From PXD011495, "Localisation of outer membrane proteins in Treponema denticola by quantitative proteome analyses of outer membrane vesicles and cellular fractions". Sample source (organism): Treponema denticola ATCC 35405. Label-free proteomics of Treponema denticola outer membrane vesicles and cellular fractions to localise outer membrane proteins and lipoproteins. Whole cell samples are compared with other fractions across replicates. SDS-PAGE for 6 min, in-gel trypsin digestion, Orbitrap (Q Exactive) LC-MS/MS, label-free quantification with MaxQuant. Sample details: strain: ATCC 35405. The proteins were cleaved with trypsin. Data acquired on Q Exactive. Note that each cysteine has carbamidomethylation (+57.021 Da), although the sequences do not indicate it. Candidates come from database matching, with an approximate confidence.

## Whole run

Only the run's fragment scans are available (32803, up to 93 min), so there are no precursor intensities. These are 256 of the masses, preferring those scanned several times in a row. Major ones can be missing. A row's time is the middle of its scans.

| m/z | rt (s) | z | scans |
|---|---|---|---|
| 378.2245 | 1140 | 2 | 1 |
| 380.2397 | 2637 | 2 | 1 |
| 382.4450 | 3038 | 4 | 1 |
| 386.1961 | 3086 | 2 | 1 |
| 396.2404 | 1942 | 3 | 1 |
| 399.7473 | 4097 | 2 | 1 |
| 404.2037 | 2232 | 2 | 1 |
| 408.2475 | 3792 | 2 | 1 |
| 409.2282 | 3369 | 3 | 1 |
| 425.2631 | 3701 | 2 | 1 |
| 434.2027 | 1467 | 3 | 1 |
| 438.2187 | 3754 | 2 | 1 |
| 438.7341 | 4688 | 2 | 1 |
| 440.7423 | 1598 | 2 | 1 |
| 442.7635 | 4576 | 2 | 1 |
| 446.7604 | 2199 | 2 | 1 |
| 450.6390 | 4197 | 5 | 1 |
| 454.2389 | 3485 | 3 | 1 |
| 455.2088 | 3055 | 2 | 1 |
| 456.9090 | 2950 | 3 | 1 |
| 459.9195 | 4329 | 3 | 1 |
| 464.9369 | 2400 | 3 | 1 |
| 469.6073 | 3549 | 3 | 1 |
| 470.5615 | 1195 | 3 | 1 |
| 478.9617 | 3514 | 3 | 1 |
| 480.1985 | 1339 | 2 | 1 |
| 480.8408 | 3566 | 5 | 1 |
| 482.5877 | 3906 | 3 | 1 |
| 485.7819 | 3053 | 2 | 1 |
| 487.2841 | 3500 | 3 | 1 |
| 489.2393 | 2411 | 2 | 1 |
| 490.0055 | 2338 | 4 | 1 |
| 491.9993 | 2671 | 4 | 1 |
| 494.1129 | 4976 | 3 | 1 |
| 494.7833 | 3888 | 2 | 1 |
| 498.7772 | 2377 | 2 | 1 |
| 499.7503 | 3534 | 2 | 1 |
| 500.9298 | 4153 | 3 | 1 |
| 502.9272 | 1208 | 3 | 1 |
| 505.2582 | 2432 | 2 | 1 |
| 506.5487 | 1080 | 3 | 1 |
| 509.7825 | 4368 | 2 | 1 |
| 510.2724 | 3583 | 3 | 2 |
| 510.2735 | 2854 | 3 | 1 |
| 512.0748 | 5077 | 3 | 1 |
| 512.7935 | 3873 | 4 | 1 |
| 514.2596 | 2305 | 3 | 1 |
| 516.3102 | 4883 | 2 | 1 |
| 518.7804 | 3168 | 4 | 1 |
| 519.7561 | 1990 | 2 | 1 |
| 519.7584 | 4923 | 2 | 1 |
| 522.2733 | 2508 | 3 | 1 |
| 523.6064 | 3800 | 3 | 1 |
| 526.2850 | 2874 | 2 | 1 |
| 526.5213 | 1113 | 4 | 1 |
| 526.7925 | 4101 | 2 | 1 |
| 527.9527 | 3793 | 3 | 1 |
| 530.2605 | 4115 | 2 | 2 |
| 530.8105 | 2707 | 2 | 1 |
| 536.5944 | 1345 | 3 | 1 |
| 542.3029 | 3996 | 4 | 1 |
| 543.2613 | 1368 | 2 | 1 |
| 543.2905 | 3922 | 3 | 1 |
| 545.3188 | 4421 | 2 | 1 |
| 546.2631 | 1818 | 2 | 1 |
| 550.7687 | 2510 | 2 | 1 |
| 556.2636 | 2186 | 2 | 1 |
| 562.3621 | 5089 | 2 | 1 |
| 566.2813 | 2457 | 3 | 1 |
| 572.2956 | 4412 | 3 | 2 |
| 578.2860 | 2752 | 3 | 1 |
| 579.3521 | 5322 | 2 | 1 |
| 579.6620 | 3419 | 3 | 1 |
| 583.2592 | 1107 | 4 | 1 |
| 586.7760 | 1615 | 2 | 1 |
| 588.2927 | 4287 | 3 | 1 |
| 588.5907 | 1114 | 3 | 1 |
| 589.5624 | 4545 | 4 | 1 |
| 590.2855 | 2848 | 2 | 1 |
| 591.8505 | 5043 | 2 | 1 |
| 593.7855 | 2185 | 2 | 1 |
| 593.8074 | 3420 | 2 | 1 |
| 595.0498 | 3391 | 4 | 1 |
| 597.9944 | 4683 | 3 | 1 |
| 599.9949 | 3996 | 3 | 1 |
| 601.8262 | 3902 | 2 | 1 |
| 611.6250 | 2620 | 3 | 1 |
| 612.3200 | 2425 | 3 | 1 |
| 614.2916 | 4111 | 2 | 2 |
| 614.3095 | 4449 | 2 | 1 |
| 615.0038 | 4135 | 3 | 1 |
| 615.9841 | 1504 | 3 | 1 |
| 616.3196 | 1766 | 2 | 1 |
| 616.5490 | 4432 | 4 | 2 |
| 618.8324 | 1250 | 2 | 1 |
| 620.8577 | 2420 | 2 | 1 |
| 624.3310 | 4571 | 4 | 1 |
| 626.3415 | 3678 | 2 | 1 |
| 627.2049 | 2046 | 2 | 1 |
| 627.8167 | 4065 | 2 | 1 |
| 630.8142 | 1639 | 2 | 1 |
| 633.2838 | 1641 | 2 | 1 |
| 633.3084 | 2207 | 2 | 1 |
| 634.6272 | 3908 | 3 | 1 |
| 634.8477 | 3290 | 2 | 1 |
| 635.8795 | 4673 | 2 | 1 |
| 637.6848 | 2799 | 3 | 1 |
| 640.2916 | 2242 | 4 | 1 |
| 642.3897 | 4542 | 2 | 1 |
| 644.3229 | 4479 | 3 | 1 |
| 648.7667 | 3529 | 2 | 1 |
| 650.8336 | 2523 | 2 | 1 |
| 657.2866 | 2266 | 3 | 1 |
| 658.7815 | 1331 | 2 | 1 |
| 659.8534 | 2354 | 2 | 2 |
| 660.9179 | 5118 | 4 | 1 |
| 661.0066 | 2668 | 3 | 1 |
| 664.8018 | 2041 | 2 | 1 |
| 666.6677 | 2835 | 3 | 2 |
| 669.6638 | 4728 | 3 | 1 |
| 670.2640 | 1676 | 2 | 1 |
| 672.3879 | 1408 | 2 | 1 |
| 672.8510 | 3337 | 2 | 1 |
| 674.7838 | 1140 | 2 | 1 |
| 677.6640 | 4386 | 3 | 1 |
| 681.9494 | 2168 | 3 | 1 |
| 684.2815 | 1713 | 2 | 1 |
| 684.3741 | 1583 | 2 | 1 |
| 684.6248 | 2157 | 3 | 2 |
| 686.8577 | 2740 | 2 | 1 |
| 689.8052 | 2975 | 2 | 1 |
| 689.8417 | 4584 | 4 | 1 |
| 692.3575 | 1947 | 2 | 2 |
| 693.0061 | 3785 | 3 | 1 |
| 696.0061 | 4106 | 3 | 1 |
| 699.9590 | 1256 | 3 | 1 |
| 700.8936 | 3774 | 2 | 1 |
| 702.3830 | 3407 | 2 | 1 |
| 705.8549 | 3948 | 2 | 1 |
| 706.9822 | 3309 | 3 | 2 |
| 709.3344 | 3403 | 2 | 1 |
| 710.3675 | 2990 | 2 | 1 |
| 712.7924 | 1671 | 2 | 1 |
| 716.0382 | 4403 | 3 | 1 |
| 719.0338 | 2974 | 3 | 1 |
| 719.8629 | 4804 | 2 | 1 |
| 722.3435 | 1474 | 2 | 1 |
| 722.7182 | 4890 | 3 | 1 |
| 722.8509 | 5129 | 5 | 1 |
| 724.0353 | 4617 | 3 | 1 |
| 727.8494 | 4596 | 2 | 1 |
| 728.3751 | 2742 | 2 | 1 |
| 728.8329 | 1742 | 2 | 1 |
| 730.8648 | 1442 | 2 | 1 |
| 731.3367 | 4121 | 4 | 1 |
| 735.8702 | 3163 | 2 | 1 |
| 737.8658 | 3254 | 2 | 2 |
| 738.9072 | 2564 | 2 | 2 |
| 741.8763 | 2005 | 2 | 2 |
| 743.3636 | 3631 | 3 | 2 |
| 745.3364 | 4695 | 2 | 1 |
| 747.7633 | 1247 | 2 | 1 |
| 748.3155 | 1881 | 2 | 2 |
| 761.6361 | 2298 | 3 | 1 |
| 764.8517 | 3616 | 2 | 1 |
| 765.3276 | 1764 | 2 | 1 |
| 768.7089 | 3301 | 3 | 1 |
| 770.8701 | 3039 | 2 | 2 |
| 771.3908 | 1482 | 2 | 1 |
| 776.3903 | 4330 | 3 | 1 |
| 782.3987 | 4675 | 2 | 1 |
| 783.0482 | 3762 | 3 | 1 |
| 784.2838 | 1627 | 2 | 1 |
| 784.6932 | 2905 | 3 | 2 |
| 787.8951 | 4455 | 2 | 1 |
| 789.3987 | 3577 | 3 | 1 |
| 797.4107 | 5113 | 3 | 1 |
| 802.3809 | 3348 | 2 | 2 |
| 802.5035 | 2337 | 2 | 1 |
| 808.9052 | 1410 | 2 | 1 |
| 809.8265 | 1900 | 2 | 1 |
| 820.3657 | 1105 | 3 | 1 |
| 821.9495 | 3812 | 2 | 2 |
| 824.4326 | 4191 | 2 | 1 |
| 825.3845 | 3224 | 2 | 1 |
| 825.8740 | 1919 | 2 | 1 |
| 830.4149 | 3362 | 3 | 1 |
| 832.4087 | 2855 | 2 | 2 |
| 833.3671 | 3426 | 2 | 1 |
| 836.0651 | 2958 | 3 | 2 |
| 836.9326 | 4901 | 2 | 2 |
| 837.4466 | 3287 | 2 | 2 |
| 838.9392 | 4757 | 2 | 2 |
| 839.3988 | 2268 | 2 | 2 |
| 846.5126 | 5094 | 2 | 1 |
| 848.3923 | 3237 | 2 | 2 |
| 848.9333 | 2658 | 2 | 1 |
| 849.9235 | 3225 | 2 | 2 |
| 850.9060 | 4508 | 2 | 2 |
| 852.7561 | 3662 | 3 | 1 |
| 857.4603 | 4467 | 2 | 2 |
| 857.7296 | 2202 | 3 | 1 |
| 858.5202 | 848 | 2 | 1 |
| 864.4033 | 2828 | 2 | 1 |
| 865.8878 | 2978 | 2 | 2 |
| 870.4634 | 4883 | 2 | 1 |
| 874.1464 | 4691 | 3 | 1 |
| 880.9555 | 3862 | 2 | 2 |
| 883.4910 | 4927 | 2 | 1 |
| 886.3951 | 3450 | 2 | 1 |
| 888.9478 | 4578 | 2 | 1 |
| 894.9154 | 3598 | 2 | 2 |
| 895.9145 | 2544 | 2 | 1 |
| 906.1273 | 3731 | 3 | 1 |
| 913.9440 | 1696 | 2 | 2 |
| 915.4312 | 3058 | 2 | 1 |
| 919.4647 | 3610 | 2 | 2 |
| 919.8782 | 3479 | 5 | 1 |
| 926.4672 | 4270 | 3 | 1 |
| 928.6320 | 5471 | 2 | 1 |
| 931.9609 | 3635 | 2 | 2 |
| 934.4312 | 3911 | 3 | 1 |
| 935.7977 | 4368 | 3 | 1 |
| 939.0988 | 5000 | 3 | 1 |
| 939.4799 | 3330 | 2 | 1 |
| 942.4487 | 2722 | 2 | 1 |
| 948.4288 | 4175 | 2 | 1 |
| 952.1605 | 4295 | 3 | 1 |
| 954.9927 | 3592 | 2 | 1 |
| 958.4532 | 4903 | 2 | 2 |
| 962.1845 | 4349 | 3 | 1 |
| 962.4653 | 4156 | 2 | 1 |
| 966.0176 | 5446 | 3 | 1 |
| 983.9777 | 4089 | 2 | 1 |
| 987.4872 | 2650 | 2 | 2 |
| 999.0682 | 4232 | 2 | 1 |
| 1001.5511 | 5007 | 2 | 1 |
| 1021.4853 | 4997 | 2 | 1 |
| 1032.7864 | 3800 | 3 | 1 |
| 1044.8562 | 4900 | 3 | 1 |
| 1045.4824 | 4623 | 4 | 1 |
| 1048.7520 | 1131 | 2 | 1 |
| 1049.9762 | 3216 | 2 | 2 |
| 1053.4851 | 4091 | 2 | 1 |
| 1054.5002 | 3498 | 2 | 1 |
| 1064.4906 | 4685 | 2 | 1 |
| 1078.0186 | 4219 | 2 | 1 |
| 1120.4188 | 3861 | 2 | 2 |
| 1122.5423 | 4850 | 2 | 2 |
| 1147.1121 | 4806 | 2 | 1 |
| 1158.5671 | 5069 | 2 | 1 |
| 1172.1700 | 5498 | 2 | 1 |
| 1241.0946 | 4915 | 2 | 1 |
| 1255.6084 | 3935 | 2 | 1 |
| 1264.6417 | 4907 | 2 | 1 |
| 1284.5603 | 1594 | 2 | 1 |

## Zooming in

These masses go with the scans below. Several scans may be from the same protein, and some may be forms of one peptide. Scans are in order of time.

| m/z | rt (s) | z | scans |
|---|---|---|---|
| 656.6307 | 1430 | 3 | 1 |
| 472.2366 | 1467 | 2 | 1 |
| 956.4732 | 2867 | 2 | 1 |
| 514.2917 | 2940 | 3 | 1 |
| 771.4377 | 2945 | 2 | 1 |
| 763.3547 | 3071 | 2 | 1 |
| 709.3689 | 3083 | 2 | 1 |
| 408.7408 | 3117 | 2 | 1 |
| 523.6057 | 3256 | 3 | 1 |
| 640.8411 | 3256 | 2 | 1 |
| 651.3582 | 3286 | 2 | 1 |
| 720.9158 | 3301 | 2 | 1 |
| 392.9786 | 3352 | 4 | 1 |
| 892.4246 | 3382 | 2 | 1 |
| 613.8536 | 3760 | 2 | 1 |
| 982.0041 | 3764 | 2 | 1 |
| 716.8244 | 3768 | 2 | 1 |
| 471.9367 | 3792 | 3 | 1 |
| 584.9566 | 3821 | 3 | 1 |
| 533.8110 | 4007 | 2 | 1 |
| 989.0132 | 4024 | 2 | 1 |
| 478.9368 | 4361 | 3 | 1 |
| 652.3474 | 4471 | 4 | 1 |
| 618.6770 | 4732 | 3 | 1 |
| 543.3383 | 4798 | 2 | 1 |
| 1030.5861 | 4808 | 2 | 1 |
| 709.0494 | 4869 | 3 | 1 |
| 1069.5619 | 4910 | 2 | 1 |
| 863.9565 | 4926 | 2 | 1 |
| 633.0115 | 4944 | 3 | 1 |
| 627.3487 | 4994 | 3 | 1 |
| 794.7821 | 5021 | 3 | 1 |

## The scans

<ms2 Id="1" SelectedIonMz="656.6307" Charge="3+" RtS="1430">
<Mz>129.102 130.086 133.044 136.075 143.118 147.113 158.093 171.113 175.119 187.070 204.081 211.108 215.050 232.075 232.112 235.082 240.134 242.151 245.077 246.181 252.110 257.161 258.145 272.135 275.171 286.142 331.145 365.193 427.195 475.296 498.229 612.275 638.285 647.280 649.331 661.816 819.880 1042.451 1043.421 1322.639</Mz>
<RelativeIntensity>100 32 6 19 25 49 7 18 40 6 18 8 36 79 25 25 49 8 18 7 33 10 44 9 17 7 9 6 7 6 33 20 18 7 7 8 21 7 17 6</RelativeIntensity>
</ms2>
Top hit: no confident match

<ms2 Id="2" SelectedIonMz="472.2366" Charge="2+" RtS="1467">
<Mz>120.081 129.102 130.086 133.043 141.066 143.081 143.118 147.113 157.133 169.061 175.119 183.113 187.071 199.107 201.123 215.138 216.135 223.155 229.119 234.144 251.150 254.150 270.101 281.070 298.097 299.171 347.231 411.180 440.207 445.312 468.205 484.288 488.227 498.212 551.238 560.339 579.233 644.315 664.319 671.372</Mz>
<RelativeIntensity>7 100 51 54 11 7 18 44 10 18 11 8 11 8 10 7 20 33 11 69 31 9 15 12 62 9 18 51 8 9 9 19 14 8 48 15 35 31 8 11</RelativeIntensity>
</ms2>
Top hit: EGLCHISK, very high
Source protein: Polyribonucleotide nucleotidyltransferase (pnp, Q73NW1)
Ions assigned: {"129.10": "y(1)-H2O", "234.14": "y(2)", "133.04": "immonium C(cam)", "130.09": "y(1)-NH3", "411.18": "internal LCH", "147.11": "y(1)", "579.23": "b(5)-H2O", "644.32": "y(5)", "216.14": "y(2)-H2O", "484.29": "y(4)", "169.06": "b(2)-H2O", "347.23": "y(3)", "187.07": "b(2)", "468.21": "internal GLCH", "498.21": "internal CHIS"}

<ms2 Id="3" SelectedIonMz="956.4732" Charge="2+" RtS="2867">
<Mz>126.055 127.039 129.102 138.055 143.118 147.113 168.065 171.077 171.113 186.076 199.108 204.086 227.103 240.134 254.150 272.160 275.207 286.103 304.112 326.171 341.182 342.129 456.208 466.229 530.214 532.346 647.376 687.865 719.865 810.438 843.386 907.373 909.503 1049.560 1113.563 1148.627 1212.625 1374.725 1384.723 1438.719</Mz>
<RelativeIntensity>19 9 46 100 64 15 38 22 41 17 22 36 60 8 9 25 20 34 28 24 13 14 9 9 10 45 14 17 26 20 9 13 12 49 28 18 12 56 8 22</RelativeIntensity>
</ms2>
Top hit: GITSDPEVGM[Oxidation]VYDGTVKK, very high
Source protein: Polyribonucleotide nucleotidyltransferase (pnp, Q73NW1)
Ions assigned: {"143.12": "a(2)", "1374.73": "y(13)-CH4SO", "1049.56": "y(10)-CH4SO", "129.10": "y(1)-H2O", "532.35": "y(5)", "171.11": "b(2)", "286.10": "internal TSD-H2O", "304.11": "internal TSD", "1113.56": "y(10)", "719.87": "y(13)++", "272.16": "b(3)", "326.17": "internal PEV", "1438.72": "y(13)", "275.21": "y(2)", "810.44": "y(7)", "1148.63": "y(11)-CH4SO", "687.87": "y(13)-CH4SO++", "147.11": "y(1)", "342.13": "internal DPE", "647.38": "y(6)", "341.18": "b(4)-H2O", "909.50": "y(8)", "1212.63": "y(11)", "456.21": "b(5)-H2O", "254.15": "b(3)-H2O"}

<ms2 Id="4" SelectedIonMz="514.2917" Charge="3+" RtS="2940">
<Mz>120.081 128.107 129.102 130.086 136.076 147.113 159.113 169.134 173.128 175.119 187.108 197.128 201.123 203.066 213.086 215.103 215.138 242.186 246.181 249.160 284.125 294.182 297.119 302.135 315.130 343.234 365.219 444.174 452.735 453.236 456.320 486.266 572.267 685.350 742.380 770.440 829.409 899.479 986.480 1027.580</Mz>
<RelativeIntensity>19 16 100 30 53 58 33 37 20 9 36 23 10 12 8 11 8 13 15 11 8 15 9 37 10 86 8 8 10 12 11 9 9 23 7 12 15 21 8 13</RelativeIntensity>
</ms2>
Top hit: VSDVLKEGQEIPVK, very high
Source protein: Polyribonucleotide nucleotidyltransferase (pnp, Q73NW1)
Ions assigned: {"129.10": "y(1)-H2O", "343.23": "y(3)", "147.11": "y(1)", "169.13": "internal PV-CO", "302.14": "b(3)", "187.11": "b(2)", "159.11": "a(2)", "130.09": "y(1)-NH3", "197.13": "internal PV", "899.48": "y(8)", "246.18": "y(2)", "1027.58": "y(9)", "242.19": "internal LK", "203.07": "internal SD", "770.44": "y(7)", "215.10": "internal DV", "456.32": "y(4)", "315.13": "internal EGQ", "297.12": "internal EGQ-H2O", "284.13": "b(3)-H2O", "444.17": "internal EGQE"}

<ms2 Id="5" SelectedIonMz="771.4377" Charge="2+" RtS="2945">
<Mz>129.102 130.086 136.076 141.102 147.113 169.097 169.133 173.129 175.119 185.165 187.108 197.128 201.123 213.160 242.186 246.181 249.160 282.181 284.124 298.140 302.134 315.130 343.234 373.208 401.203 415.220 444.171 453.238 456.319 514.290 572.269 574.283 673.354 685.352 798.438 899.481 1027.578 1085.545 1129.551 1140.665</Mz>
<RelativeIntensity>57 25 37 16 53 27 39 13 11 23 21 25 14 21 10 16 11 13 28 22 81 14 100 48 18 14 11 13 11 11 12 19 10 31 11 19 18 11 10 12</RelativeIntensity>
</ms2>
Top hit: VSDVLKEGQEIPVK with an M+1 precursor, very high
Source protein: Polyribonucleotide nucleotidyltransferase (pnp, Q73NW1)
Ions assigned: {"343.23": "y(3)", "302.13": "b(3)", "129.10": "y(1)-H2O", "147.11": "y(1)", "373.21": "a(4)", "169.13": "internal PV-CO", "284.12": "b(3)-H2O", "169.10": "b(2)-H2O", "130.09": "y(1)-NH3", "197.13": "internal PV", "185.17": "internal VL-CO", "213.16": "internal VL", "187.11": "b(2)", "899.48": "y(8)", "401.20": "b(4)", "1027.58": "y(9)", "246.18": "y(2)", "415.22": "internal SDVL", "315.13": "internal EGQ", "1140.67": "y(10)", "444.17": "internal EGQE", "456.32": "y(4)", "514.29": "b(5)", "1085.55": "b(10)", "242.19": "internal LK"}

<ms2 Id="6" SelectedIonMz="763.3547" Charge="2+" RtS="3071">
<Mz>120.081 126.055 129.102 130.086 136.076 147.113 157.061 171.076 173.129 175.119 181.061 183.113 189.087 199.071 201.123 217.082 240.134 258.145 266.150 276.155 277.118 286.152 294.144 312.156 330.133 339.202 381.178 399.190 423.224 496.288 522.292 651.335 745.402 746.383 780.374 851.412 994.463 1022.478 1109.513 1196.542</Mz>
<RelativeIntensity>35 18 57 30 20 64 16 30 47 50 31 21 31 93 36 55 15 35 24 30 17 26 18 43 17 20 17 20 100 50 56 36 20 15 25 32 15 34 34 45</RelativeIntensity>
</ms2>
Top hit: ESLSSGNAEEVFEK, very high
Source protein: Aldehyde oxidase and xanthine dehydrogenase family protein (TDE_0726, Q73PS0)
Ions assigned: {"423.22": "y(3)", "199.07": "b(2)-H2O", "147.11": "y(1)", "129.10": "y(1)-H2O", "522.29": "y(4)", "217.08": "b(2)", "173.13": "internal SL-CO", "1196.54": "y(11)", "312.16": "b(3)-H2O", "651.34": "y(5)", "201.12": "internal SL", "258.15": "y(2)-H2O", "120.08": "immonium F", "1109.51": "y(10)", "1022.48": "y(9)", "851.41": "y(7)", "189.09": "a(2)", "276.16": "y(2)", "130.09": "y(1)-NH3", "780.37": "y(6)", "183.11": "internal SL-H2O", "399.19": "b(4)-H2O", "277.12": "internal FE"}

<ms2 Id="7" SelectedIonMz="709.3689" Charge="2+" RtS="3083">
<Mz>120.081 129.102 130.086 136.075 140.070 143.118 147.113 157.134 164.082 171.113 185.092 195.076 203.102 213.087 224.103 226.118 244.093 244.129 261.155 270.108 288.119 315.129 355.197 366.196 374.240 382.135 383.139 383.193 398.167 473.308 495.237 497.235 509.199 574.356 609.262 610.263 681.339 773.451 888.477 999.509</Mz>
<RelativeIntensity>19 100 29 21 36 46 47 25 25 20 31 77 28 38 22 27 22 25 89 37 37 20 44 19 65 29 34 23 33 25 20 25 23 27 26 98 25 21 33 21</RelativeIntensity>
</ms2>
Top hit: no confident match

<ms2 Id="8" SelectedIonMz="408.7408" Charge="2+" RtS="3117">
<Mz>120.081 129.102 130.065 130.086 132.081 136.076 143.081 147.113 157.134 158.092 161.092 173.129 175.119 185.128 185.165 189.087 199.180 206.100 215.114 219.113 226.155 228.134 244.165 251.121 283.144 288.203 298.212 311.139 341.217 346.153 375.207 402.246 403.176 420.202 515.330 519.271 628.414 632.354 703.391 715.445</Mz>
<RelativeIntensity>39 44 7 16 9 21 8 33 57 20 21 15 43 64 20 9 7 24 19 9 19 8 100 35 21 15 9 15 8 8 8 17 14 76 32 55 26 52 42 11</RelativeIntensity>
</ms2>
Top hit: IALVGMGR, very high
Source protein: Trk system potassium uptake protein TrkA (trkA, Q73RK1)
Ions assigned: {"420.20": "y(4)", "185.13": "b(2)", "157.13": "a(2)", "519.27": "y(5)", "632.35": "y(6)", "175.12": "y(1)", "703.39": "y(7)", "158.09": "y(1)-NH3", "215.11": "y(2)-NH3", "403.18": "y(4)-NH3", "298.21": "b(3)", "341.22": "internal ALVG", "346.15": "y(3)-NH3"}
Probably co-isolated: TSLINLR/2 at m/z 408.75, with b(2) 189.09, y(2) 288.20, y(3) 402.25, y(4) 515.33, y(5) 628.41, y(6) 715.45

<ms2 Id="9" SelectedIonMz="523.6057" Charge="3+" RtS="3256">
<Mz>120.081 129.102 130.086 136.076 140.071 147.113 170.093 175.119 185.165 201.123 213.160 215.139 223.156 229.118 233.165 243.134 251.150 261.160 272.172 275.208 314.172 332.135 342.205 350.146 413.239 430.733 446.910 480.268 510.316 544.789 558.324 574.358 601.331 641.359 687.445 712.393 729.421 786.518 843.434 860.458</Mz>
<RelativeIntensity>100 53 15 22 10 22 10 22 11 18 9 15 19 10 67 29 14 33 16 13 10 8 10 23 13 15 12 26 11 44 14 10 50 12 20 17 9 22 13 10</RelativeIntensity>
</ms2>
Top hit: ETHLEVMAMVRPR, very high
Source protein: PF03932 family protein CutC (cutC, Q73KH5)
Ions assigned: {"601.33": "y(10)++", "544.79": "y(9)++", "480.27": "y(8)++", "350.15": "b(3)-H2O", "175.12": "y(1)", "712.39": "y(6)-NH3", "272.17": "y(2)", "430.73": "y(7)++", "843.43": "y(7)-NH3", "446.91": "y(11)+++", "641.36": "y(5)-NH3", "510.32": "y(4)-NH3", "342.21": "internal LEV", "860.46": "y(7)", "729.42": "y(6)"}

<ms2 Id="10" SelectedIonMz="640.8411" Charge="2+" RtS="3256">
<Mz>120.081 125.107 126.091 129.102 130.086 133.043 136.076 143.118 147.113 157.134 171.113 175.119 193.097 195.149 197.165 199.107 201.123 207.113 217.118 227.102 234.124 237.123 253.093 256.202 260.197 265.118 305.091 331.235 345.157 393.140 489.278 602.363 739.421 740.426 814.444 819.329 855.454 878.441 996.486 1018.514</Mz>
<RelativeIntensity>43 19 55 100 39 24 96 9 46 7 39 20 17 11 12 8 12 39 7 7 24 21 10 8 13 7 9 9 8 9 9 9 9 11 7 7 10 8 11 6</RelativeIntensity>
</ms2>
Top hit: unidentified

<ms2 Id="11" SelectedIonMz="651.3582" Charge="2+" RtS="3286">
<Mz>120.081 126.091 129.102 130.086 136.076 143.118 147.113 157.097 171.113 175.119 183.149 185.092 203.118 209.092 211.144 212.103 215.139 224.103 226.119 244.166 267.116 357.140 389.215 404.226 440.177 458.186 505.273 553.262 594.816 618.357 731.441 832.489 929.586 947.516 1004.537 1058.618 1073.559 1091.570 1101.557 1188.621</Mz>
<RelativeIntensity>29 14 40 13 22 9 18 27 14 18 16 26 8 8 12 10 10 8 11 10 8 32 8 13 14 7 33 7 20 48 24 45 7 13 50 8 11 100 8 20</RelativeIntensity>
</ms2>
Top hit: IPSGDTILTAGTR, very high
Source protein: Trk system potassium uptake protein TrkA (trkA, Q73RK1)
Ions assigned: {"1091.57": "y(11)", "1004.54": "y(10)", "618.36": "y(6)", "832.49": "y(8)", "505.27": "y(5)", "357.14": "internal PSGD", "157.10": "internal PS-CO", "185.09": "internal PS", "731.44": "y(7)", "1188.62": "y(12)", "594.82": "y(12)++", "175.12": "y(1)", "183.15": "a(2)", "947.52": "y(9)", "404.23": "y(4)", "211.14": "b(2)", "1073.56": "y(11)-H2O", "215.14": "internal TI", "553.26": "b(6)-H2O", "458.19": "internal PSGDT"}

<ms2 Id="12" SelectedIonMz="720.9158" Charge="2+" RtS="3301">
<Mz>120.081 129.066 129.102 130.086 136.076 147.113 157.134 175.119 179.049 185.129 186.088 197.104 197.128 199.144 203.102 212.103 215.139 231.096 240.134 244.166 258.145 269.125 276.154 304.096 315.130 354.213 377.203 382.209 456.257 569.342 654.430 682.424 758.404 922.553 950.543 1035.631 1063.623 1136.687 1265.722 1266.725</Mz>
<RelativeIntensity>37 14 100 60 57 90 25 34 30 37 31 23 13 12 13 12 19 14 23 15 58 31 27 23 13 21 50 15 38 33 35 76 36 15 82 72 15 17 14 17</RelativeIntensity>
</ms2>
Top hit: GRIEILPGGGITEK with an M+1 precursor, very high
Source protein: PF03932 family protein CutC (cutC, Q73KH5)
Ions assigned: {"129.10": "y(1)-H2O", "147.11": "y(1)", "950.54": "b(10)", "682.42": "b(6)", "1035.63": "a(11)", "130.09": "y(1)-NH3", "258.15": "y(2)-H2O", "377.20": "y(3)", "456.26": "b(4)", "758.40": "y(8)", "654.43": "a(6)", "569.34": "b(5)", "269.13": "internal PGGG", "276.15": "y(2)", "197.10": "b(2)-NH3", "215.14": "internal IT", "382.21": "internal PGGGI", "922.55": "a(10)", "1063.62": "b(11)", "231.10": "internal TE", "197.13": "internal IT-H2O", "203.10": "internal TE-CO", "212.10": "internal PGG"}

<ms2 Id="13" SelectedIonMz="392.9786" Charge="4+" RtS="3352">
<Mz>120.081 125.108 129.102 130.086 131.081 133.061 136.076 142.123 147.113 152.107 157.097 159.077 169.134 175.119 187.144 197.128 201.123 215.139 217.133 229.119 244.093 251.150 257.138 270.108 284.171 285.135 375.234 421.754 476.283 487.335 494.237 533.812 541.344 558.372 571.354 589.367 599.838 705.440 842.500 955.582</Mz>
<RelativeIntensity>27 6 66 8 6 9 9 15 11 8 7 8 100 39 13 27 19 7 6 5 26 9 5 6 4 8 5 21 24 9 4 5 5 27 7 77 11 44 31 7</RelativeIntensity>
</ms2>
Top hit: LTGVDQIHFAALKR, very high
Source protein: PF03932 family protein CutC (cutC, Q73KH5)
Ions assigned: {"705.44": "y(6)", "175.12": "y(1)", "842.50": "y(7)", "558.37": "y(5)", "120.08": "immonium F", "197.13": "b(2)-H2O", "421.75": "y(7)++", "187.14": "a(2)", "599.84": "y(10)++", "487.34": "y(4)", "955.58": "y(8)", "215.14": "b(2)", "541.34": "y(5)-NH3", "533.81": "y(9)-NH3++", "494.24": "internal DQIH"}

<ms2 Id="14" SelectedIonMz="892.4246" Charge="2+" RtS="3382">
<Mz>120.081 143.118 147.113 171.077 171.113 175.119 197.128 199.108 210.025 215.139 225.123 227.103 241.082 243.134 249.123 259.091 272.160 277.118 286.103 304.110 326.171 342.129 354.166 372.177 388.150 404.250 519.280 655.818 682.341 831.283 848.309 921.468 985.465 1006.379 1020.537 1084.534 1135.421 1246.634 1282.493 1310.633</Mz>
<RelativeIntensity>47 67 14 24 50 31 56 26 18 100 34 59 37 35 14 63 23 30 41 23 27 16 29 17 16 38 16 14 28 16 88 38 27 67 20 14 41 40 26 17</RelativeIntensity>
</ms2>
Compared with scan 3, the neutral mass is about 128.10 Da lighter. Recurring here: scan 3's b(2), b(3) and y(1). Moved by the same mass: that scan's y(5) to 404.25 (y(4) here), y(6) to 519.28 (y(5) here), y(7) to 682.34 (y(6) here), y(10) to 985.47 (y(9) here), y(11) to 1084.53 (y(10) here).
Top hit: GITSDPEVGM[Oxidation]VYDGTVK, very high
Source protein: Polyribonucleotide nucleotidyltransferase (pnp, Q73NW1)
Ions assigned: {"143.12": "a(2)", "171.11": "b(2)", "1246.63": "y(12)-CH4SO", "921.47": "y(9)-CH4SO", "404.25": "y(4)", "682.34": "y(6)", "326.17": "internal PEV", "985.47": "y(9)", "272.16": "b(3)", "1020.54": "y(10)-CH4SO", "1310.63": "y(12)", "519.28": "y(5)", "342.13": "internal DPE", "1084.53": "y(10)", "655.82": "y(12)++", "147.11": "y(1)"}

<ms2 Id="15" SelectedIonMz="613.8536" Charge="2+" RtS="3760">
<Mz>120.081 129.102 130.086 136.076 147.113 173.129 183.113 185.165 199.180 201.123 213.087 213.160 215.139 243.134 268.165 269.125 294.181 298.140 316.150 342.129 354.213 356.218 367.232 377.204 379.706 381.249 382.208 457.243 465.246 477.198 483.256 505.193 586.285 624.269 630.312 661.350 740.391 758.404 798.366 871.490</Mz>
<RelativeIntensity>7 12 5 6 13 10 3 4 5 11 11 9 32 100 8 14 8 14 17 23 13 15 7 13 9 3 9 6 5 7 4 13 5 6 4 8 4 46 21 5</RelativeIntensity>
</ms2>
Top hit: IEILPGGGITEK, very high
Source protein: PF03932 family protein CutC (cutC, Q73KH5)
Ions assigned: {"243.13": "b(2)", "758.40": "y(8)", "215.14": "a(2)", "356.22": "b(3)", "269.13": "internal PGGG", "377.20": "y(3)", "147.11": "y(1)", "129.10": "y(1)-H2O", "379.71": "y(8)++", "382.21": "internal PGGGI", "661.35": "y(7)", "268.17": "internal LPG", "871.49": "y(9)", "130.09": "y(1)-NH3", "483.26": "internal PGGGIT", "740.39": "y(8)-H2O", "381.25": "internal ILPG"}
Probably co-isolated: ISDIPDEYFK/2 at m/z 613.80, with b(2) 201.12, y(2) 294.18, b(3) 316.15, y(3) 457.24, y(4) 586.29, y(6) 798.37

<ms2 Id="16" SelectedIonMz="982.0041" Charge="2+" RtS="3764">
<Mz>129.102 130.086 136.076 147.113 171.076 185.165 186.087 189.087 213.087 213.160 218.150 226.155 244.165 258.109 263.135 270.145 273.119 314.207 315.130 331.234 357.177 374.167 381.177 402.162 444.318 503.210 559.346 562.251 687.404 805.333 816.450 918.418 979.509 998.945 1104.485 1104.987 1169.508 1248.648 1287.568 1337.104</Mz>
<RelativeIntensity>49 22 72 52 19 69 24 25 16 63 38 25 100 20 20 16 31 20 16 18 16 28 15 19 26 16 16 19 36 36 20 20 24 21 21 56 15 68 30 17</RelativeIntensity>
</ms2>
Top hit: VLTSGQEPTAYEGADLIAK, very high
Source protein: PF03932 family protein CutC (cutC, Q73KH5)
Ions assigned: {"136.08": "immonium Y", "185.17": "a(2)", "1248.65": "y(12)", "213.16": "b(2)", "147.11": "y(1)", "129.10": "y(1)-H2O", "218.15": "y(2)", "687.40": "y(7)", "273.12": "internal SGQ", "374.17": "internal TSGQ", "444.32": "y(4)", "189.09": "internal TS", "186.09": "internal GQ", "979.51": "y(9)", "130.09": "y(1)-NH3", "258.11": "internal QE", "314.21": "b(3)", "816.45": "y(8)", "402.16": "internal SGQE", "171.08": "internal TS-H2O", "562.25": "internal PTAYE", "331.23": "y(3)", "559.35": "y(5)", "357.18": "internal GADL", "270.15": "internal PTA", "315.13": "internal GQE"}

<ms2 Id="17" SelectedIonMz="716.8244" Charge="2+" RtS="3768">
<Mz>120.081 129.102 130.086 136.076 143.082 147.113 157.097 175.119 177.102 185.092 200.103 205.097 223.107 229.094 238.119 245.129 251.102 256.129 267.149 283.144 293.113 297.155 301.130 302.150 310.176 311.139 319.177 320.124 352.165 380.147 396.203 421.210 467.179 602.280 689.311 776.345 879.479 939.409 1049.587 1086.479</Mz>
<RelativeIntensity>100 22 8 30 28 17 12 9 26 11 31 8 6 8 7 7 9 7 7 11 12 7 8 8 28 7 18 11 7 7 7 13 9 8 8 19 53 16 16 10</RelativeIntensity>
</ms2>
Top hit: AAGFFYSSYEYK, very high
Source protein: PF03932 family protein CutC (cutC, Q73KH5)
Ions assigned: {"120.08": "immonium F", "200.10": "b(3)", "136.08": "immonium Y", "310.18": "y(2)", "143.08": "b(2)", "177.10": "internal GF-CO", "129.10": "y(1)-H2O", "776.35": "y(6)", "147.11": "y(1)", "939.41": "y(7)", "421.21": "y(3)-H2O", "293.11": "internal YE", "283.14": "internal FY-CO", "1086.48": "y(8)", "467.18": "internal SSYE", "251.10": "internal YS", "130.09": "y(1)-NH3", "689.31": "y(5)", "602.28": "y(4)", "205.10": "internal GF", "352.17": "internal GFF", "380.15": "internal SYE", "311.14": "internal FY", "223.11": "internal YS-CO"}

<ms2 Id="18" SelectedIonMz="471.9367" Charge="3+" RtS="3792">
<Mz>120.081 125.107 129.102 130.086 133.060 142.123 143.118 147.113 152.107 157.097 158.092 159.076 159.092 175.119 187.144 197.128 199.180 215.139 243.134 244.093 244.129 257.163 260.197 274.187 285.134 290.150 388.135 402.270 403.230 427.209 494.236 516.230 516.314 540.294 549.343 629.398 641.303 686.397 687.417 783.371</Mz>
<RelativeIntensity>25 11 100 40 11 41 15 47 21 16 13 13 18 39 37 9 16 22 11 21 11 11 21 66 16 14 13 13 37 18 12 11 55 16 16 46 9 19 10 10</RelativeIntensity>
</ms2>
Top hit: LTGVDQIHFAALK with an M+1 precursor, very high
Source protein: PF03932 family protein CutC (cutC, Q73KH5)
Ions assigned: {"129.10": "y(1)-H2O", "147.11": "y(1)", "130.09": "y(1)-NH3", "187.14": "a(2)", "120.08": "immonium F", "215.14": "b(2)", "260.20": "y(2)", "686.40": "y(6)", "427.21": "internal HFAA", "549.34": "y(5)", "290.15": "internal FAA", "402.27": "y(4)", "494.24": "internal DQIH", "197.13": "b(2)-H2O"}

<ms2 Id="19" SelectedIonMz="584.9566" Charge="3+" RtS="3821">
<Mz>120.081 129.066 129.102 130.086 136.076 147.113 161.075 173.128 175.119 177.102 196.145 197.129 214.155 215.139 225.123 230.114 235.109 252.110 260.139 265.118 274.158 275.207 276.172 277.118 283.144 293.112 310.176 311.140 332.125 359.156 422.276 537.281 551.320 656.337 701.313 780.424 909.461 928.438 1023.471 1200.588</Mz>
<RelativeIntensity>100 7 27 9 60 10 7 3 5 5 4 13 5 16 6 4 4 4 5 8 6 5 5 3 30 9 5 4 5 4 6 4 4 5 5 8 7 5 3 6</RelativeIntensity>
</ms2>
Top hit: FYELSGFETQEFKK, very high
Source protein: Trk system potassium uptake protein TrkA (trkA, Q73RK1)
Ions assigned: {"120.08": "immonium F", "136.08": "immonium Y", "283.14": "a(2)", "129.10": "y(1)-H2O", "147.11": "y(1)", "130.09": "y(1)-NH3", "293.11": "internal YE", "780.42": "y(6)", "265.12": "internal YE-CO", "909.46": "y(7)", "1200.59": "y(10)", "422.28": "y(3)", "275.21": "y(2)", "276.17": "internal FK", "311.14": "b(2)", "230.11": "internal TQ", "359.16": "internal ETQ", "551.32": "y(4)", "277.12": "internal FE"}

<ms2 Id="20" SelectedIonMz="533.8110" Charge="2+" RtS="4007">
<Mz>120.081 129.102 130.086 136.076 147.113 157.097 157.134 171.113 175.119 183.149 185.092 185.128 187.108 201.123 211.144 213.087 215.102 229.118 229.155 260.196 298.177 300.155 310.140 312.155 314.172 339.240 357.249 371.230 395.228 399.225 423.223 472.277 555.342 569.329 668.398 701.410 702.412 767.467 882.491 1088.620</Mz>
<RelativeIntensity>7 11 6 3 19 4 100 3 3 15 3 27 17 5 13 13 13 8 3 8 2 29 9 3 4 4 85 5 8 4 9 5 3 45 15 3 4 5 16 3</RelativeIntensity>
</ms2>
Top hit: AIDVVPDPLK, very high
Source protein: PF03932 family protein CutC (cutC, Q73KH5)
Ions assigned: {"157.13": "a(2)", "357.25": "y(3)", "569.33": "y(5)", "300.16": "b(3)", "185.13": "b(2)", "147.11": "y(1)", "187.11": "internal DV-CO", "882.49": "y(8)", "668.40": "y(6)", "183.15": "internal PL-CO", "211.14": "internal PL", "215.10": "internal DV", "213.09": "internal PD", "129.10": "y(1)-H2O", "423.22": "internal PDPL", "310.14": "internal PDP", "260.20": "y(2)", "229.12": "internal ID", "130.09": "y(1)-NH3", "472.28": "y(4)", "371.23": "a(4)", "201.12": "internal ID-CO", "767.47": "y(7)", "314.17": "internal DVV", "399.23": "b(4)", "339.24": "y(3)-H2O", "312.16": "internal VPD", "185.09": "internal PD-CO"}

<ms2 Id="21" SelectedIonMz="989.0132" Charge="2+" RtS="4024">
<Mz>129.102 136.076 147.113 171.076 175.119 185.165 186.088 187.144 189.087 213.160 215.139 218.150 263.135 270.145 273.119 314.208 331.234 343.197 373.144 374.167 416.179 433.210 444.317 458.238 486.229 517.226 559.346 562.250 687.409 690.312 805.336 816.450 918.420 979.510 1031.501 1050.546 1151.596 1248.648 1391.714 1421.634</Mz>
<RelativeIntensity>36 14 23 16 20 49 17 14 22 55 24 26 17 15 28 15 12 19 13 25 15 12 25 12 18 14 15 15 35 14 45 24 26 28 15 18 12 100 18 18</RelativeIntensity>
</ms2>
Relative to scan 16, this peptide measures about 14.02 Da heavier. The peaks in common include scan 16's y(2), y(3), y(4), y(5), y(7), y(8), y(9) and y(12).
Top hit: VLTSGQE[Methyl]PTAYEGADLIAK, high
Source protein: PF03932 family protein CutC (cutC, Q73KH5)
Ions assigned: {"1248.65": "y(12)", "213.16": "b(2)", "185.17": "a(2)", "129.10": "y(1)-H2O", "687.41": "y(7)", "273.12": "internal SGQ", "979.51": "y(9)", "218.15": "y(2)", "444.32": "y(4)", "374.17": "internal TSGQ", "816.45": "y(8)", "215.14": "internal LT", "147.11": "y(1)", "189.09": "internal TS", "1391.71": "y(13)", "1050.55": "y(10)", "186.09": "internal GQ", "171.08": "internal TS-H2O", "416.18": "internal SGQE[Methyl]", "270.15": "internal PTA", "562.25": "internal PTAYE", "559.35": "y(5)", "314.21": "b(3)", "187.14": "internal LT-CO", "136.08": "immonium Y", "433.21": "internal PTAY", "331.23": "y(3)", "1151.60": "y(11)"}

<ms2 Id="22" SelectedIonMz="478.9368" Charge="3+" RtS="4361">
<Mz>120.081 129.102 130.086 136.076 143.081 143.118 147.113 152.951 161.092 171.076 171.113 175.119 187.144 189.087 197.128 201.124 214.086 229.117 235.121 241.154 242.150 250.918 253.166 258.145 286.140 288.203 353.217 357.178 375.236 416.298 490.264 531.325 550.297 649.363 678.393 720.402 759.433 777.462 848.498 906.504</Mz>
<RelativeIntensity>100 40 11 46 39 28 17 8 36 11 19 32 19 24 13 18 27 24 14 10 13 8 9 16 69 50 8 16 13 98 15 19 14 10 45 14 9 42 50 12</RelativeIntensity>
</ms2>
Top hit: STLDGLAVFDIRK, very high
Source protein: Trk system potassium uptake protein TrkA (trkA, Q73RK1)
Ions assigned: {"120.08": "immonium F", "416.30": "y(3)", "286.14": "internal LDG", "848.50": "y(7)", "678.39": "y(5)", "777.46": "y(6)", "129.10": "y(1)-H2O", "161.09": "a(2)", "143.12": "internal GL-CO", "229.12": "internal LD", "189.09": "b(2)", "531.33": "y(4)", "171.11": "internal GL", "201.12": "internal LD-CO", "147.11": "y(1)", "357.18": "internal DGLA", "242.15": "internal GLA", "130.09": "y(1)-NH3", "171.08": "b(2)-H2O"}
Probably co-isolated: FM[Oxidation]PHFGIVDISR/3 at m/z 478.91, with y(1) 175.12, y(3) 375.24, y(4) 490.26, y(7) 759.43, y(8) 906.50

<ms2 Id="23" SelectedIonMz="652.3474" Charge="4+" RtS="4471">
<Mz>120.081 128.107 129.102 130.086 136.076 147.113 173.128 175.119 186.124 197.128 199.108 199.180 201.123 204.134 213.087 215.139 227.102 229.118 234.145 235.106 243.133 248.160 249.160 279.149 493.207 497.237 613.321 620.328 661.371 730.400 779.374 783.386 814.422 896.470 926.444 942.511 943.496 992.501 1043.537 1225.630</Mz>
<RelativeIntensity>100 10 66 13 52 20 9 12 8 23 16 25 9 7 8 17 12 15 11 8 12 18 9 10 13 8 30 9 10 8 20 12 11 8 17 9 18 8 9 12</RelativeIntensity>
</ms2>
Top hit: KIM[Oxidation]DFGAFVEILPGKEGLCHISK with an M+1 precursor, high
Source protein: Polyribonucleotide nucleotidyltransferase (pnp, Q73NW1)
Ions assigned: {"120.08": "immonium F", "129.10": "y(1)-H2O", "613.32": "y(11)++", "147.11": "y(1)", "779.37": "b(7)", "926.44": "b(8)", "130.09": "y(1)-NH3", "1225.63": "y(11)", "814.42": "y(7)", "234.15": "y(2)", "896.47": "b(16)++"}

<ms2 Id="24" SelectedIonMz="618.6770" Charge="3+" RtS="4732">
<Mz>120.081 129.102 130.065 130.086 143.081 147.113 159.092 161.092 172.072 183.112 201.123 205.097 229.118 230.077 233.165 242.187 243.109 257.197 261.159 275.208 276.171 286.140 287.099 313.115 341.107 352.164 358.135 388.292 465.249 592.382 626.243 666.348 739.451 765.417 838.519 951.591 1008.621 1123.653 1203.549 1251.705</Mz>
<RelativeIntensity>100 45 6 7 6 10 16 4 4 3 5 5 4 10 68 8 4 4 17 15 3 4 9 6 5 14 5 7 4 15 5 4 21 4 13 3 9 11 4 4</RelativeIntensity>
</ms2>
Top hit: LFIDNGADGLVFGFLKK, very high
Source protein: PF03932 family protein CutC (cutC, Q73KH5)
Ions assigned: {"120.08": "immonium F", "233.17": "a(2)", "129.10": "y(1)-H2O", "739.45": "y(6)", "261.16": "b(2)", "592.38": "y(5)", "275.21": "y(2)", "352.16": "internal FGF", "838.52": "y(7)", "1123.65": "y(10)", "230.08": "internal DN", "147.11": "y(1)", "287.10": "internal DNG", "1008.62": "y(9)", "242.19": "internal LK", "388.29": "y(3)", "130.09": "y(1)-NH3", "358.14": "internal DNGA", "205.10": "internal FG", "201.12": "internal ID-CO", "286.14": "internal DGL", "465.25": "internal FGFL", "229.12": "internal ID", "172.07": "internal NG", "243.11": "internal NGA", "1251.71": "y(12)", "257.20": "y(2)-H2O"}

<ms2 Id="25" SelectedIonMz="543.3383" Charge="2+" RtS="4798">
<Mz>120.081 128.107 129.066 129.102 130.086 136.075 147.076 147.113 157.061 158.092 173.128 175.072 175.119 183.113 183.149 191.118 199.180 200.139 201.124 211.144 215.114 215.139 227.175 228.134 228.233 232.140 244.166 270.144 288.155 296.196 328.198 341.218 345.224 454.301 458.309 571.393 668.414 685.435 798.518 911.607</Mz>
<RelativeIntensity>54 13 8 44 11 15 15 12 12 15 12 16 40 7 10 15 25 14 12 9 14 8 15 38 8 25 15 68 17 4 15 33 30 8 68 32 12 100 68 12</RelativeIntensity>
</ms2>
Top hit: SSLLNILLGR, very high
Source protein: ABC transporter, ATP-binding/permease protein, putative (TDE_2440, Q73JP2)
Ions assigned: {"685.44": "y(6)", "798.52": "y(7)", "270.14": "b(3)-H2O", "458.31": "y(4)", "175.12": "y(1)", "228.13": "internal LN", "341.22": "internal LLN", "571.39": "y(5)", "345.22": "y(3)", "199.18": "internal LL-CO", "232.14": "y(2)", "288.16": "b(3)", "175.07": "b(2)", "328.20": "y(3)-NH3", "158.09": "y(1)-NH3", "147.08": "a(2)", "227.18": "internal LL", "200.14": "internal LN-CO", "215.11": "y(2)-NH3", "668.41": "y(6)-NH3", "201.12": "internal SL", "173.13": "internal SL-CO", "911.61": "y(8)", "157.06": "b(2)-H2O", "454.30": "internal LLNI", "183.11": "internal SL-H2O"}

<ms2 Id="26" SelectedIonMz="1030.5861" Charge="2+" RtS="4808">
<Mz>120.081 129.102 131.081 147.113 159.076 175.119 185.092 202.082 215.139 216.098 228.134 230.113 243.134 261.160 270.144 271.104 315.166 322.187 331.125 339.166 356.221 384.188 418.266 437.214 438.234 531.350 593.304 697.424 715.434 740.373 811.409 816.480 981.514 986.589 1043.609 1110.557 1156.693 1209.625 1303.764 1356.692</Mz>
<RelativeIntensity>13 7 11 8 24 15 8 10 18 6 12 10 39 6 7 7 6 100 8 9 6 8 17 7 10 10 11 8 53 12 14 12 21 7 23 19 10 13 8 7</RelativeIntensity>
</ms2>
Top hit: IELNSSLFLGGLTPSLGTLK, very high
Source protein: PF03932 family protein CutC (cutC, Q73KH5)
Ions assigned: {"715.43": "y(7)", "243.13": "b(2)", "1043.61": "y(11)", "215.14": "a(2)", "418.27": "y(4)", "120.08": "immonium F", "228.13": "internal LN", "816.48": "y(8)", "202.08": "internal NS", "531.35": "y(5)", "1156.69": "y(12)", "697.42": "y(7)-H2O", "147.11": "y(1)", "185.09": "internal PS", "1303.76": "y(13)", "986.59": "y(10)", "129.10": "y(1)-H2O", "315.17": "internal LNS", "356.22": "b(3)", "261.16": "internal LF"}
Probably co-isolated: SAASGDTNFVEGLAFGVDFR/2 at m/z 1030.49, with b(2) 159.08, y(1) 175.12, b(3) 230.11, y(2) 322.19, y(3) 437.21, y(5) 593.30, y(6) 740.37, y(7) 811.41, y(9) 981.51, y(10) 1110.56, y(11) 1209.63, y(12) 1356.69

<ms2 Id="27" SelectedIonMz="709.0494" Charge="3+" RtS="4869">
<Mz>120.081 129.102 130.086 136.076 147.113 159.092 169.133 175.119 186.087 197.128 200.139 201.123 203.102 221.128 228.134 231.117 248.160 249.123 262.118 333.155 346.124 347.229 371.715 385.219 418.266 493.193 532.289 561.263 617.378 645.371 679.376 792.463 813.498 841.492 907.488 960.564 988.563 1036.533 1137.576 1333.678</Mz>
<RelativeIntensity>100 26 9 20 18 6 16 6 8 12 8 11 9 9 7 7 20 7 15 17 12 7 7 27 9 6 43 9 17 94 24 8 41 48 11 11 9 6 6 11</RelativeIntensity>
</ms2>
Top hit: RIDFLPVFTEDIFNAVTK, very high
Source protein: Aldehyde oxidase and xanthine dehydrogenase family protein (TDE_0726, Q73PS0)
Ions assigned: {"120.08": "immonium F", "645.37": "b(5)", "841.49": "b(7)", "532.29": "b(4)", "813.50": "a(7)", "385.22": "b(3)", "129.10": "y(1)-H2O", "679.38": "y(6)", "248.16": "y(2)", "147.11": "y(1)", "333.16": "internal FNA", "617.38": "a(5)", "169.13": "internal PV-CO", "262.12": "internal FN", "346.12": "internal TED", "197.13": "internal PV", "1333.68": "b(11)", "907.49": "y(8)", "960.56": "a(8)", "201.12": "y(4)-NH3++", "988.56": "b(8)", "130.09": "y(1)-NH3", "221.13": "internal FT-CO", "418.27": "y(4)", "792.46": "y(7)", "186.09": "internal NA", "249.12": "internal FT", "347.23": "y(3)", "371.72": "b(6)++", "1137.58": "y(10)", "493.19": "internal FTED", "1036.53": "y(9)"}

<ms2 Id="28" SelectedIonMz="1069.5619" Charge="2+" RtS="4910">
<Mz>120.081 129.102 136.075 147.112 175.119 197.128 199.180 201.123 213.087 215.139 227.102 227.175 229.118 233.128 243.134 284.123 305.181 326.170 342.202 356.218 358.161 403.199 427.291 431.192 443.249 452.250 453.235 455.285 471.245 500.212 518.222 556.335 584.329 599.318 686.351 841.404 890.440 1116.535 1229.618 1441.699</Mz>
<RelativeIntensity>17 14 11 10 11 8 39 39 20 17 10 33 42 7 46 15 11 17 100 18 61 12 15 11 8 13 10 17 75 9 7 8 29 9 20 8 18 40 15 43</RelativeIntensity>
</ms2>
Top hit: IIDIEIPDLPEGFSFFSAK, very high
Source protein: Aldehyde oxidase and xanthine dehydrogenase family protein (TDE_0726, Q73PS0)
Ions assigned: {"342.20": "b(3)", "471.25": "internal IDIE", "358.16": "internal DIE", "243.13": "internal IE", "1441.70": "y(13)", "229.12": "internal ID", "1116.54": "y(10)", "199.18": "a(2)", "201.12": "y(2)-NH3", "227.18": "b(2)", "584.33": "b(5)", "686.35": "y(6)", "213.09": "internal PD", "356.22": "internal IEI", "890.44": "y(8)", "215.14": "internal IE-CO", "326.17": "internal IPD", "120.08": "immonium F", "455.29": "b(4)", "427.29": "a(4)", "284.12": "internal PEG", "1229.62": "y(11)", "129.10": "y(1)-H2O", "452.25": "y(4)", "305.18": "y(3)", "431.19": "internal PEGF", "227.10": "internal PE", "147.11": "y(1)", "599.32": "y(5)", "556.34": "a(5)", "518.22": "internal PEGFS"}

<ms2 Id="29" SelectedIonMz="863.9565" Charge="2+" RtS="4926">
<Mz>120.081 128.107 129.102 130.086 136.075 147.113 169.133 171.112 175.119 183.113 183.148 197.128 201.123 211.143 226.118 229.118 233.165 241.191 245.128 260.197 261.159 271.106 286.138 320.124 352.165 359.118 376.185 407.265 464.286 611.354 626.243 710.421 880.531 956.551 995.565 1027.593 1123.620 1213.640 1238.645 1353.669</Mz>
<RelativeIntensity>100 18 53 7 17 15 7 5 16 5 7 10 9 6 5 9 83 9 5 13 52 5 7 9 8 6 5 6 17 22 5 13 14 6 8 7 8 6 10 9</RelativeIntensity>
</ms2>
Top hit: LFIDN[Deamidated]GADGLVFGFLK, very high
Source protein: PF03932 family protein CutC (cutC, Q73KH5)
Ions assigned: {"120.08": "immonium F", "233.17": "a(2)", "129.10": "y(1)-H2O", "261.16": "b(2)", "611.35": "y(5)", "464.29": "y(4)", "147.11": "y(1)", "880.53": "y(8)", "260.20": "y(2)", "710.42": "y(6)", "1238.65": "y(12)", "201.12": "internal ID-CO", "229.12": "internal ID", "1353.67": "y(13)", "1123.62": "y(11)", "352.17": "internal FGF", "995.57": "y(9)", "286.14": "internal DGL", "130.09": "y(1)-NH3", "359.12": "internal DN[Deamidated]GA", "407.27": "y(3)", "376.19": "internal FID", "171.11": "internal GL"}

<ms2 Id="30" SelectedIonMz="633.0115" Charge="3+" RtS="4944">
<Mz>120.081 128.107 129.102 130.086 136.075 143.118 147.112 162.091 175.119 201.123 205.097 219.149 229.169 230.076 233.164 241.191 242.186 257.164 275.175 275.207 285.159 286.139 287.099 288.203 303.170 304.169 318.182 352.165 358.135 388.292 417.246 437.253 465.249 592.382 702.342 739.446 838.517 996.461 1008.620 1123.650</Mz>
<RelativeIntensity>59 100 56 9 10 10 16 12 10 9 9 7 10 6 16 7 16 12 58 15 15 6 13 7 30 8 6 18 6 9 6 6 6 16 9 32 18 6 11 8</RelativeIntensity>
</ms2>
Compared with scan 24, the neutral mass is about 43.00 Da heavier. Recurring here: that scan's y(1), y(2), y(3), y(5), y(6), y(7), y(9) and y(10). Moved by the same mass: that scan's b(2) to 304.17.
Top hit: [Carbamyl]-LFIDNGADGLVFGFLKK, high
Source protein: PF03932 family protein CutC (cutC, Q73KH5)
Ions assigned: {"120.08": "immonium F", "129.10": "a(1)", "739.45": "y(6)", "838.52": "y(7)", "352.17": "internal FGF", "592.38": "y(5)", "147.11": "y(1)", "275.21": "y(2)", "287.10": "internal DNG", "1008.62": "y(9)", "388.29": "y(3)", "130.09": "y(1)-NH3", "1123.65": "y(10)", "304.17": "b(2)", "417.25": "b(3)", "358.14": "internal DNGA", "465.25": "internal FGFL", "318.18": "internal GFL", "286.14": "internal DGL"}

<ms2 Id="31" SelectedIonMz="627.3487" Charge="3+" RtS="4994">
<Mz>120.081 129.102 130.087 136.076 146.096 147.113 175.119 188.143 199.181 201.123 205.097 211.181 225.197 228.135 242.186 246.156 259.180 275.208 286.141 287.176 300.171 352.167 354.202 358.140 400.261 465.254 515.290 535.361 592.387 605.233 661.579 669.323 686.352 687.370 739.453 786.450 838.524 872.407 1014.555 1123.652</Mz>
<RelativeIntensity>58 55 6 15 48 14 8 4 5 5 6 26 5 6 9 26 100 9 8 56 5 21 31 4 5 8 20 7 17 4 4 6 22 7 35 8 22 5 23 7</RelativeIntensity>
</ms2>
Relative to scan 24, this peptide measures about 26.02 Da heavier. Shared peaks include that scan's y(1), y(2), y(5), y(6), y(7) and y(10). Shifted by that mass: scan 24's b(2) to 287.18.
Top hit: [Delta:H(2)C(2)]-LFIDNGADGLVFGFLKK, high
Source protein: PF03932 family protein CutC (cutC, Q73KH5)
Ions assigned: {"259.18": "a(2)", "120.08": "immonium F", "287.18": "b(2)", "129.10": "y(1)-H2O", "739.45": "y(6)", "838.52": "y(7)", "686.35": "b(6)", "352.17": "internal FGF", "515.29": "b(4)", "592.39": "y(5)", "147.11": "y(1)", "275.21": "y(2)", "242.19": "internal LK", "286.14": "internal DGL", "465.25": "internal FGFL", "535.36": "y(4)", "1123.65": "y(10)", "130.09": "y(1)-NH3", "205.10": "internal FG", "669.32": "b(6)-NH3", "400.26": "b(3)"}

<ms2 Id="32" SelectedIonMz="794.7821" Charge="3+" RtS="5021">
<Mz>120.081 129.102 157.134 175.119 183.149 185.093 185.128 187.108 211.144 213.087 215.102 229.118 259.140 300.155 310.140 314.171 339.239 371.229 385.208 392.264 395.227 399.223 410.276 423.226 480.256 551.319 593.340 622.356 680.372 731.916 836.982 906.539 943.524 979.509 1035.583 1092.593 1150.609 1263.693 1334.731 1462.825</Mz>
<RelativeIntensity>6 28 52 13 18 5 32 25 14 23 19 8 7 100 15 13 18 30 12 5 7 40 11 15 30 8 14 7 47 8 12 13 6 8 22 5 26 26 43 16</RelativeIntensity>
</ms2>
Relative to scan 20, this peptide measures about 1315.72 Da heavier. The peaks in common include that scan's b(2), b(3) and b(4). Moved by the same mass: scan 20's y(1) to 1462.83 (y(13) here).
Top hit: AIDVVPDPLKALDELISLGFTR, very high
Source protein: PF03932 family protein CutC (cutC, Q73KH5)
Ions assigned: {"300.16": "b(3)", "157.13": "a(2)", "680.37": "y(6)", "1334.73": "y(12)", "399.22": "b(4)", "185.13": "b(2)", "480.26": "y(4)", "371.23": "a(4)", "1150.61": "y(10)", "1263.69": "y(11)", "187.11": "internal DV-CO", "213.09": "internal PD", "1035.58": "y(9)", "215.10": "internal DV", "183.15": "internal PL-CO", "339.24": "internal PLK", "1462.83": "y(13)", "310.14": "internal PDP", "423.23": "internal PDPL", "593.34": "y(5)", "211.14": "internal PL", "314.17": "internal DVV", "175.12": "y(1)", "906.54": "y(8)", "836.98": "y(15)++", "410.28": "internal PLKA", "551.32": "b(11)-H2O++", "731.92": "y(13)++", "229.12": "internal ID", "622.36": "internal PDPLKA", "259.14": "y(2)-NH3", "120.08": "immonium F", "943.52": "b(18)-NH3++", "185.09": "internal PD-CO"}

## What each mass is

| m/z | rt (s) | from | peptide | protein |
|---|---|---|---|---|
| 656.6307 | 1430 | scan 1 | not assigned | - |
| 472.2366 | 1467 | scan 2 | EGLCHISK | pnp |
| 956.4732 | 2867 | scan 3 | GITSDPEVGM[Oxidation]VYDGTVKK | pnp |
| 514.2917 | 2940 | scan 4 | VSDVLKEGQEIPVK | pnp |
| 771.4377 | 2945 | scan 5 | VSDVLKEGQEIPVK with an M+1 precursor | pnp |
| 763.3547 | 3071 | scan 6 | ESLSSGNAEEVFEK | Aldehyde oxidase and xanthine dehydrogenase family protein (Q73PS0) |
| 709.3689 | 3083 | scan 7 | not assigned | - |
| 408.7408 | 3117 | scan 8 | IALVGMGR | trkA |
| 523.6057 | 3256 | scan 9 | ETHLEVMAMVRPR | cutC |
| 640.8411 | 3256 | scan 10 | not assigned | - |
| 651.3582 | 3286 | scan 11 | IPSGDTILTAGTR | trkA |
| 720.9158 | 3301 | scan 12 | GRIEILPGGGITEK with an M+1 precursor | cutC |
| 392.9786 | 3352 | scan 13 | LTGVDQIHFAALKR | cutC |
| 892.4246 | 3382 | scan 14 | GITSDPEVGM[Oxidation]VYDGTVK | pnp |
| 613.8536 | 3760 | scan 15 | IEILPGGGITEK | cutC |
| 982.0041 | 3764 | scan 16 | VLTSGQEPTAYEGADLIAK | cutC |
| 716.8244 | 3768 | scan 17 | AAGFFYSSYEYK | cutC |
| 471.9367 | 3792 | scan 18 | LTGVDQIHFAALK with an M+1 precursor | cutC |
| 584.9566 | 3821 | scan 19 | FYELSGFETQEFKK | trkA |
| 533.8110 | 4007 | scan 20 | AIDVVPDPLK | cutC |
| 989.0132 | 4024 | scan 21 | VLTSGQE[Methyl]PTAYEGADLIAK | cutC |
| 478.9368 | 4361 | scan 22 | STLDGLAVFDIRK | trkA |
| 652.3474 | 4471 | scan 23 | KIM[Oxidation]DFGAFVEILPGKEGLCHISK with an M+1 precursor | pnp |
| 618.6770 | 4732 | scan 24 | LFIDNGADGLVFGFLKK | cutC |
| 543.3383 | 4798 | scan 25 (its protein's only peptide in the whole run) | SSLLNILLGR | ABC transporter, ATP-binding/permease protein, putative (Q73JP2) (rests on one peptide) |
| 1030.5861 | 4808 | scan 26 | IELNSSLFLGGLTPSLGTLK | cutC |
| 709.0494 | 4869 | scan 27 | RIDFLPVFTEDIFNAVTK | Aldehyde oxidase and xanthine dehydrogenase family protein (Q73PS0) |
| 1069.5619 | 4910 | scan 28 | IIDIEIPDLPEGFSFFSAK | Aldehyde oxidase and xanthine dehydrogenase family protein (Q73PS0) |
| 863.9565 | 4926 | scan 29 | LFIDN[Deamidated]GADGLVFGFLK | cutC |
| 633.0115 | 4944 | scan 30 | [Carbamyl]-LFIDNGADGLVFGFLKK | cutC |
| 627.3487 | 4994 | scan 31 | [Delta:H(2)C(2)]-LFIDNGADGLVFGFLKK | cutC |
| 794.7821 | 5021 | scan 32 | AIDVVPDPLKALDELISLGFTR | cutC |

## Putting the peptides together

- Scans 2, 3, 4, 5, 14 and 23: 5 peptides of Polyribonucleotide nucleotidyltransferase (pnp, Q73NW1). These scans cover residues 614-653 and 662-675 of its 698 residues.
- Scans 6, 27 and 28: 3 peptides of Aldehyde oxidase and xanthine dehydrogenase family protein (TDE_0726, Q73PS0). These scans cover residues 29-47, 127-140 and 671-688 of its 695 residues.
- Scans 8, 11, 19 and 22: 4 peptides of Trk system potassium uptake protein TrkA (trkA, Q73RK1). These scans cover residues 163-175, 194-206 and 219-240 of its 466 residues.
- Scans 9, 12, 13, 15, 16, 17, 18, 20, 21, 24, 26, 29, 30, 31 and 32: 12 peptides of PF03932 family protein CutC (cutC, Q73KH5). These scans cover residues 27-46, 51-75, 83-99, 125-165, 172-185 and 193-206 of its 246 residues.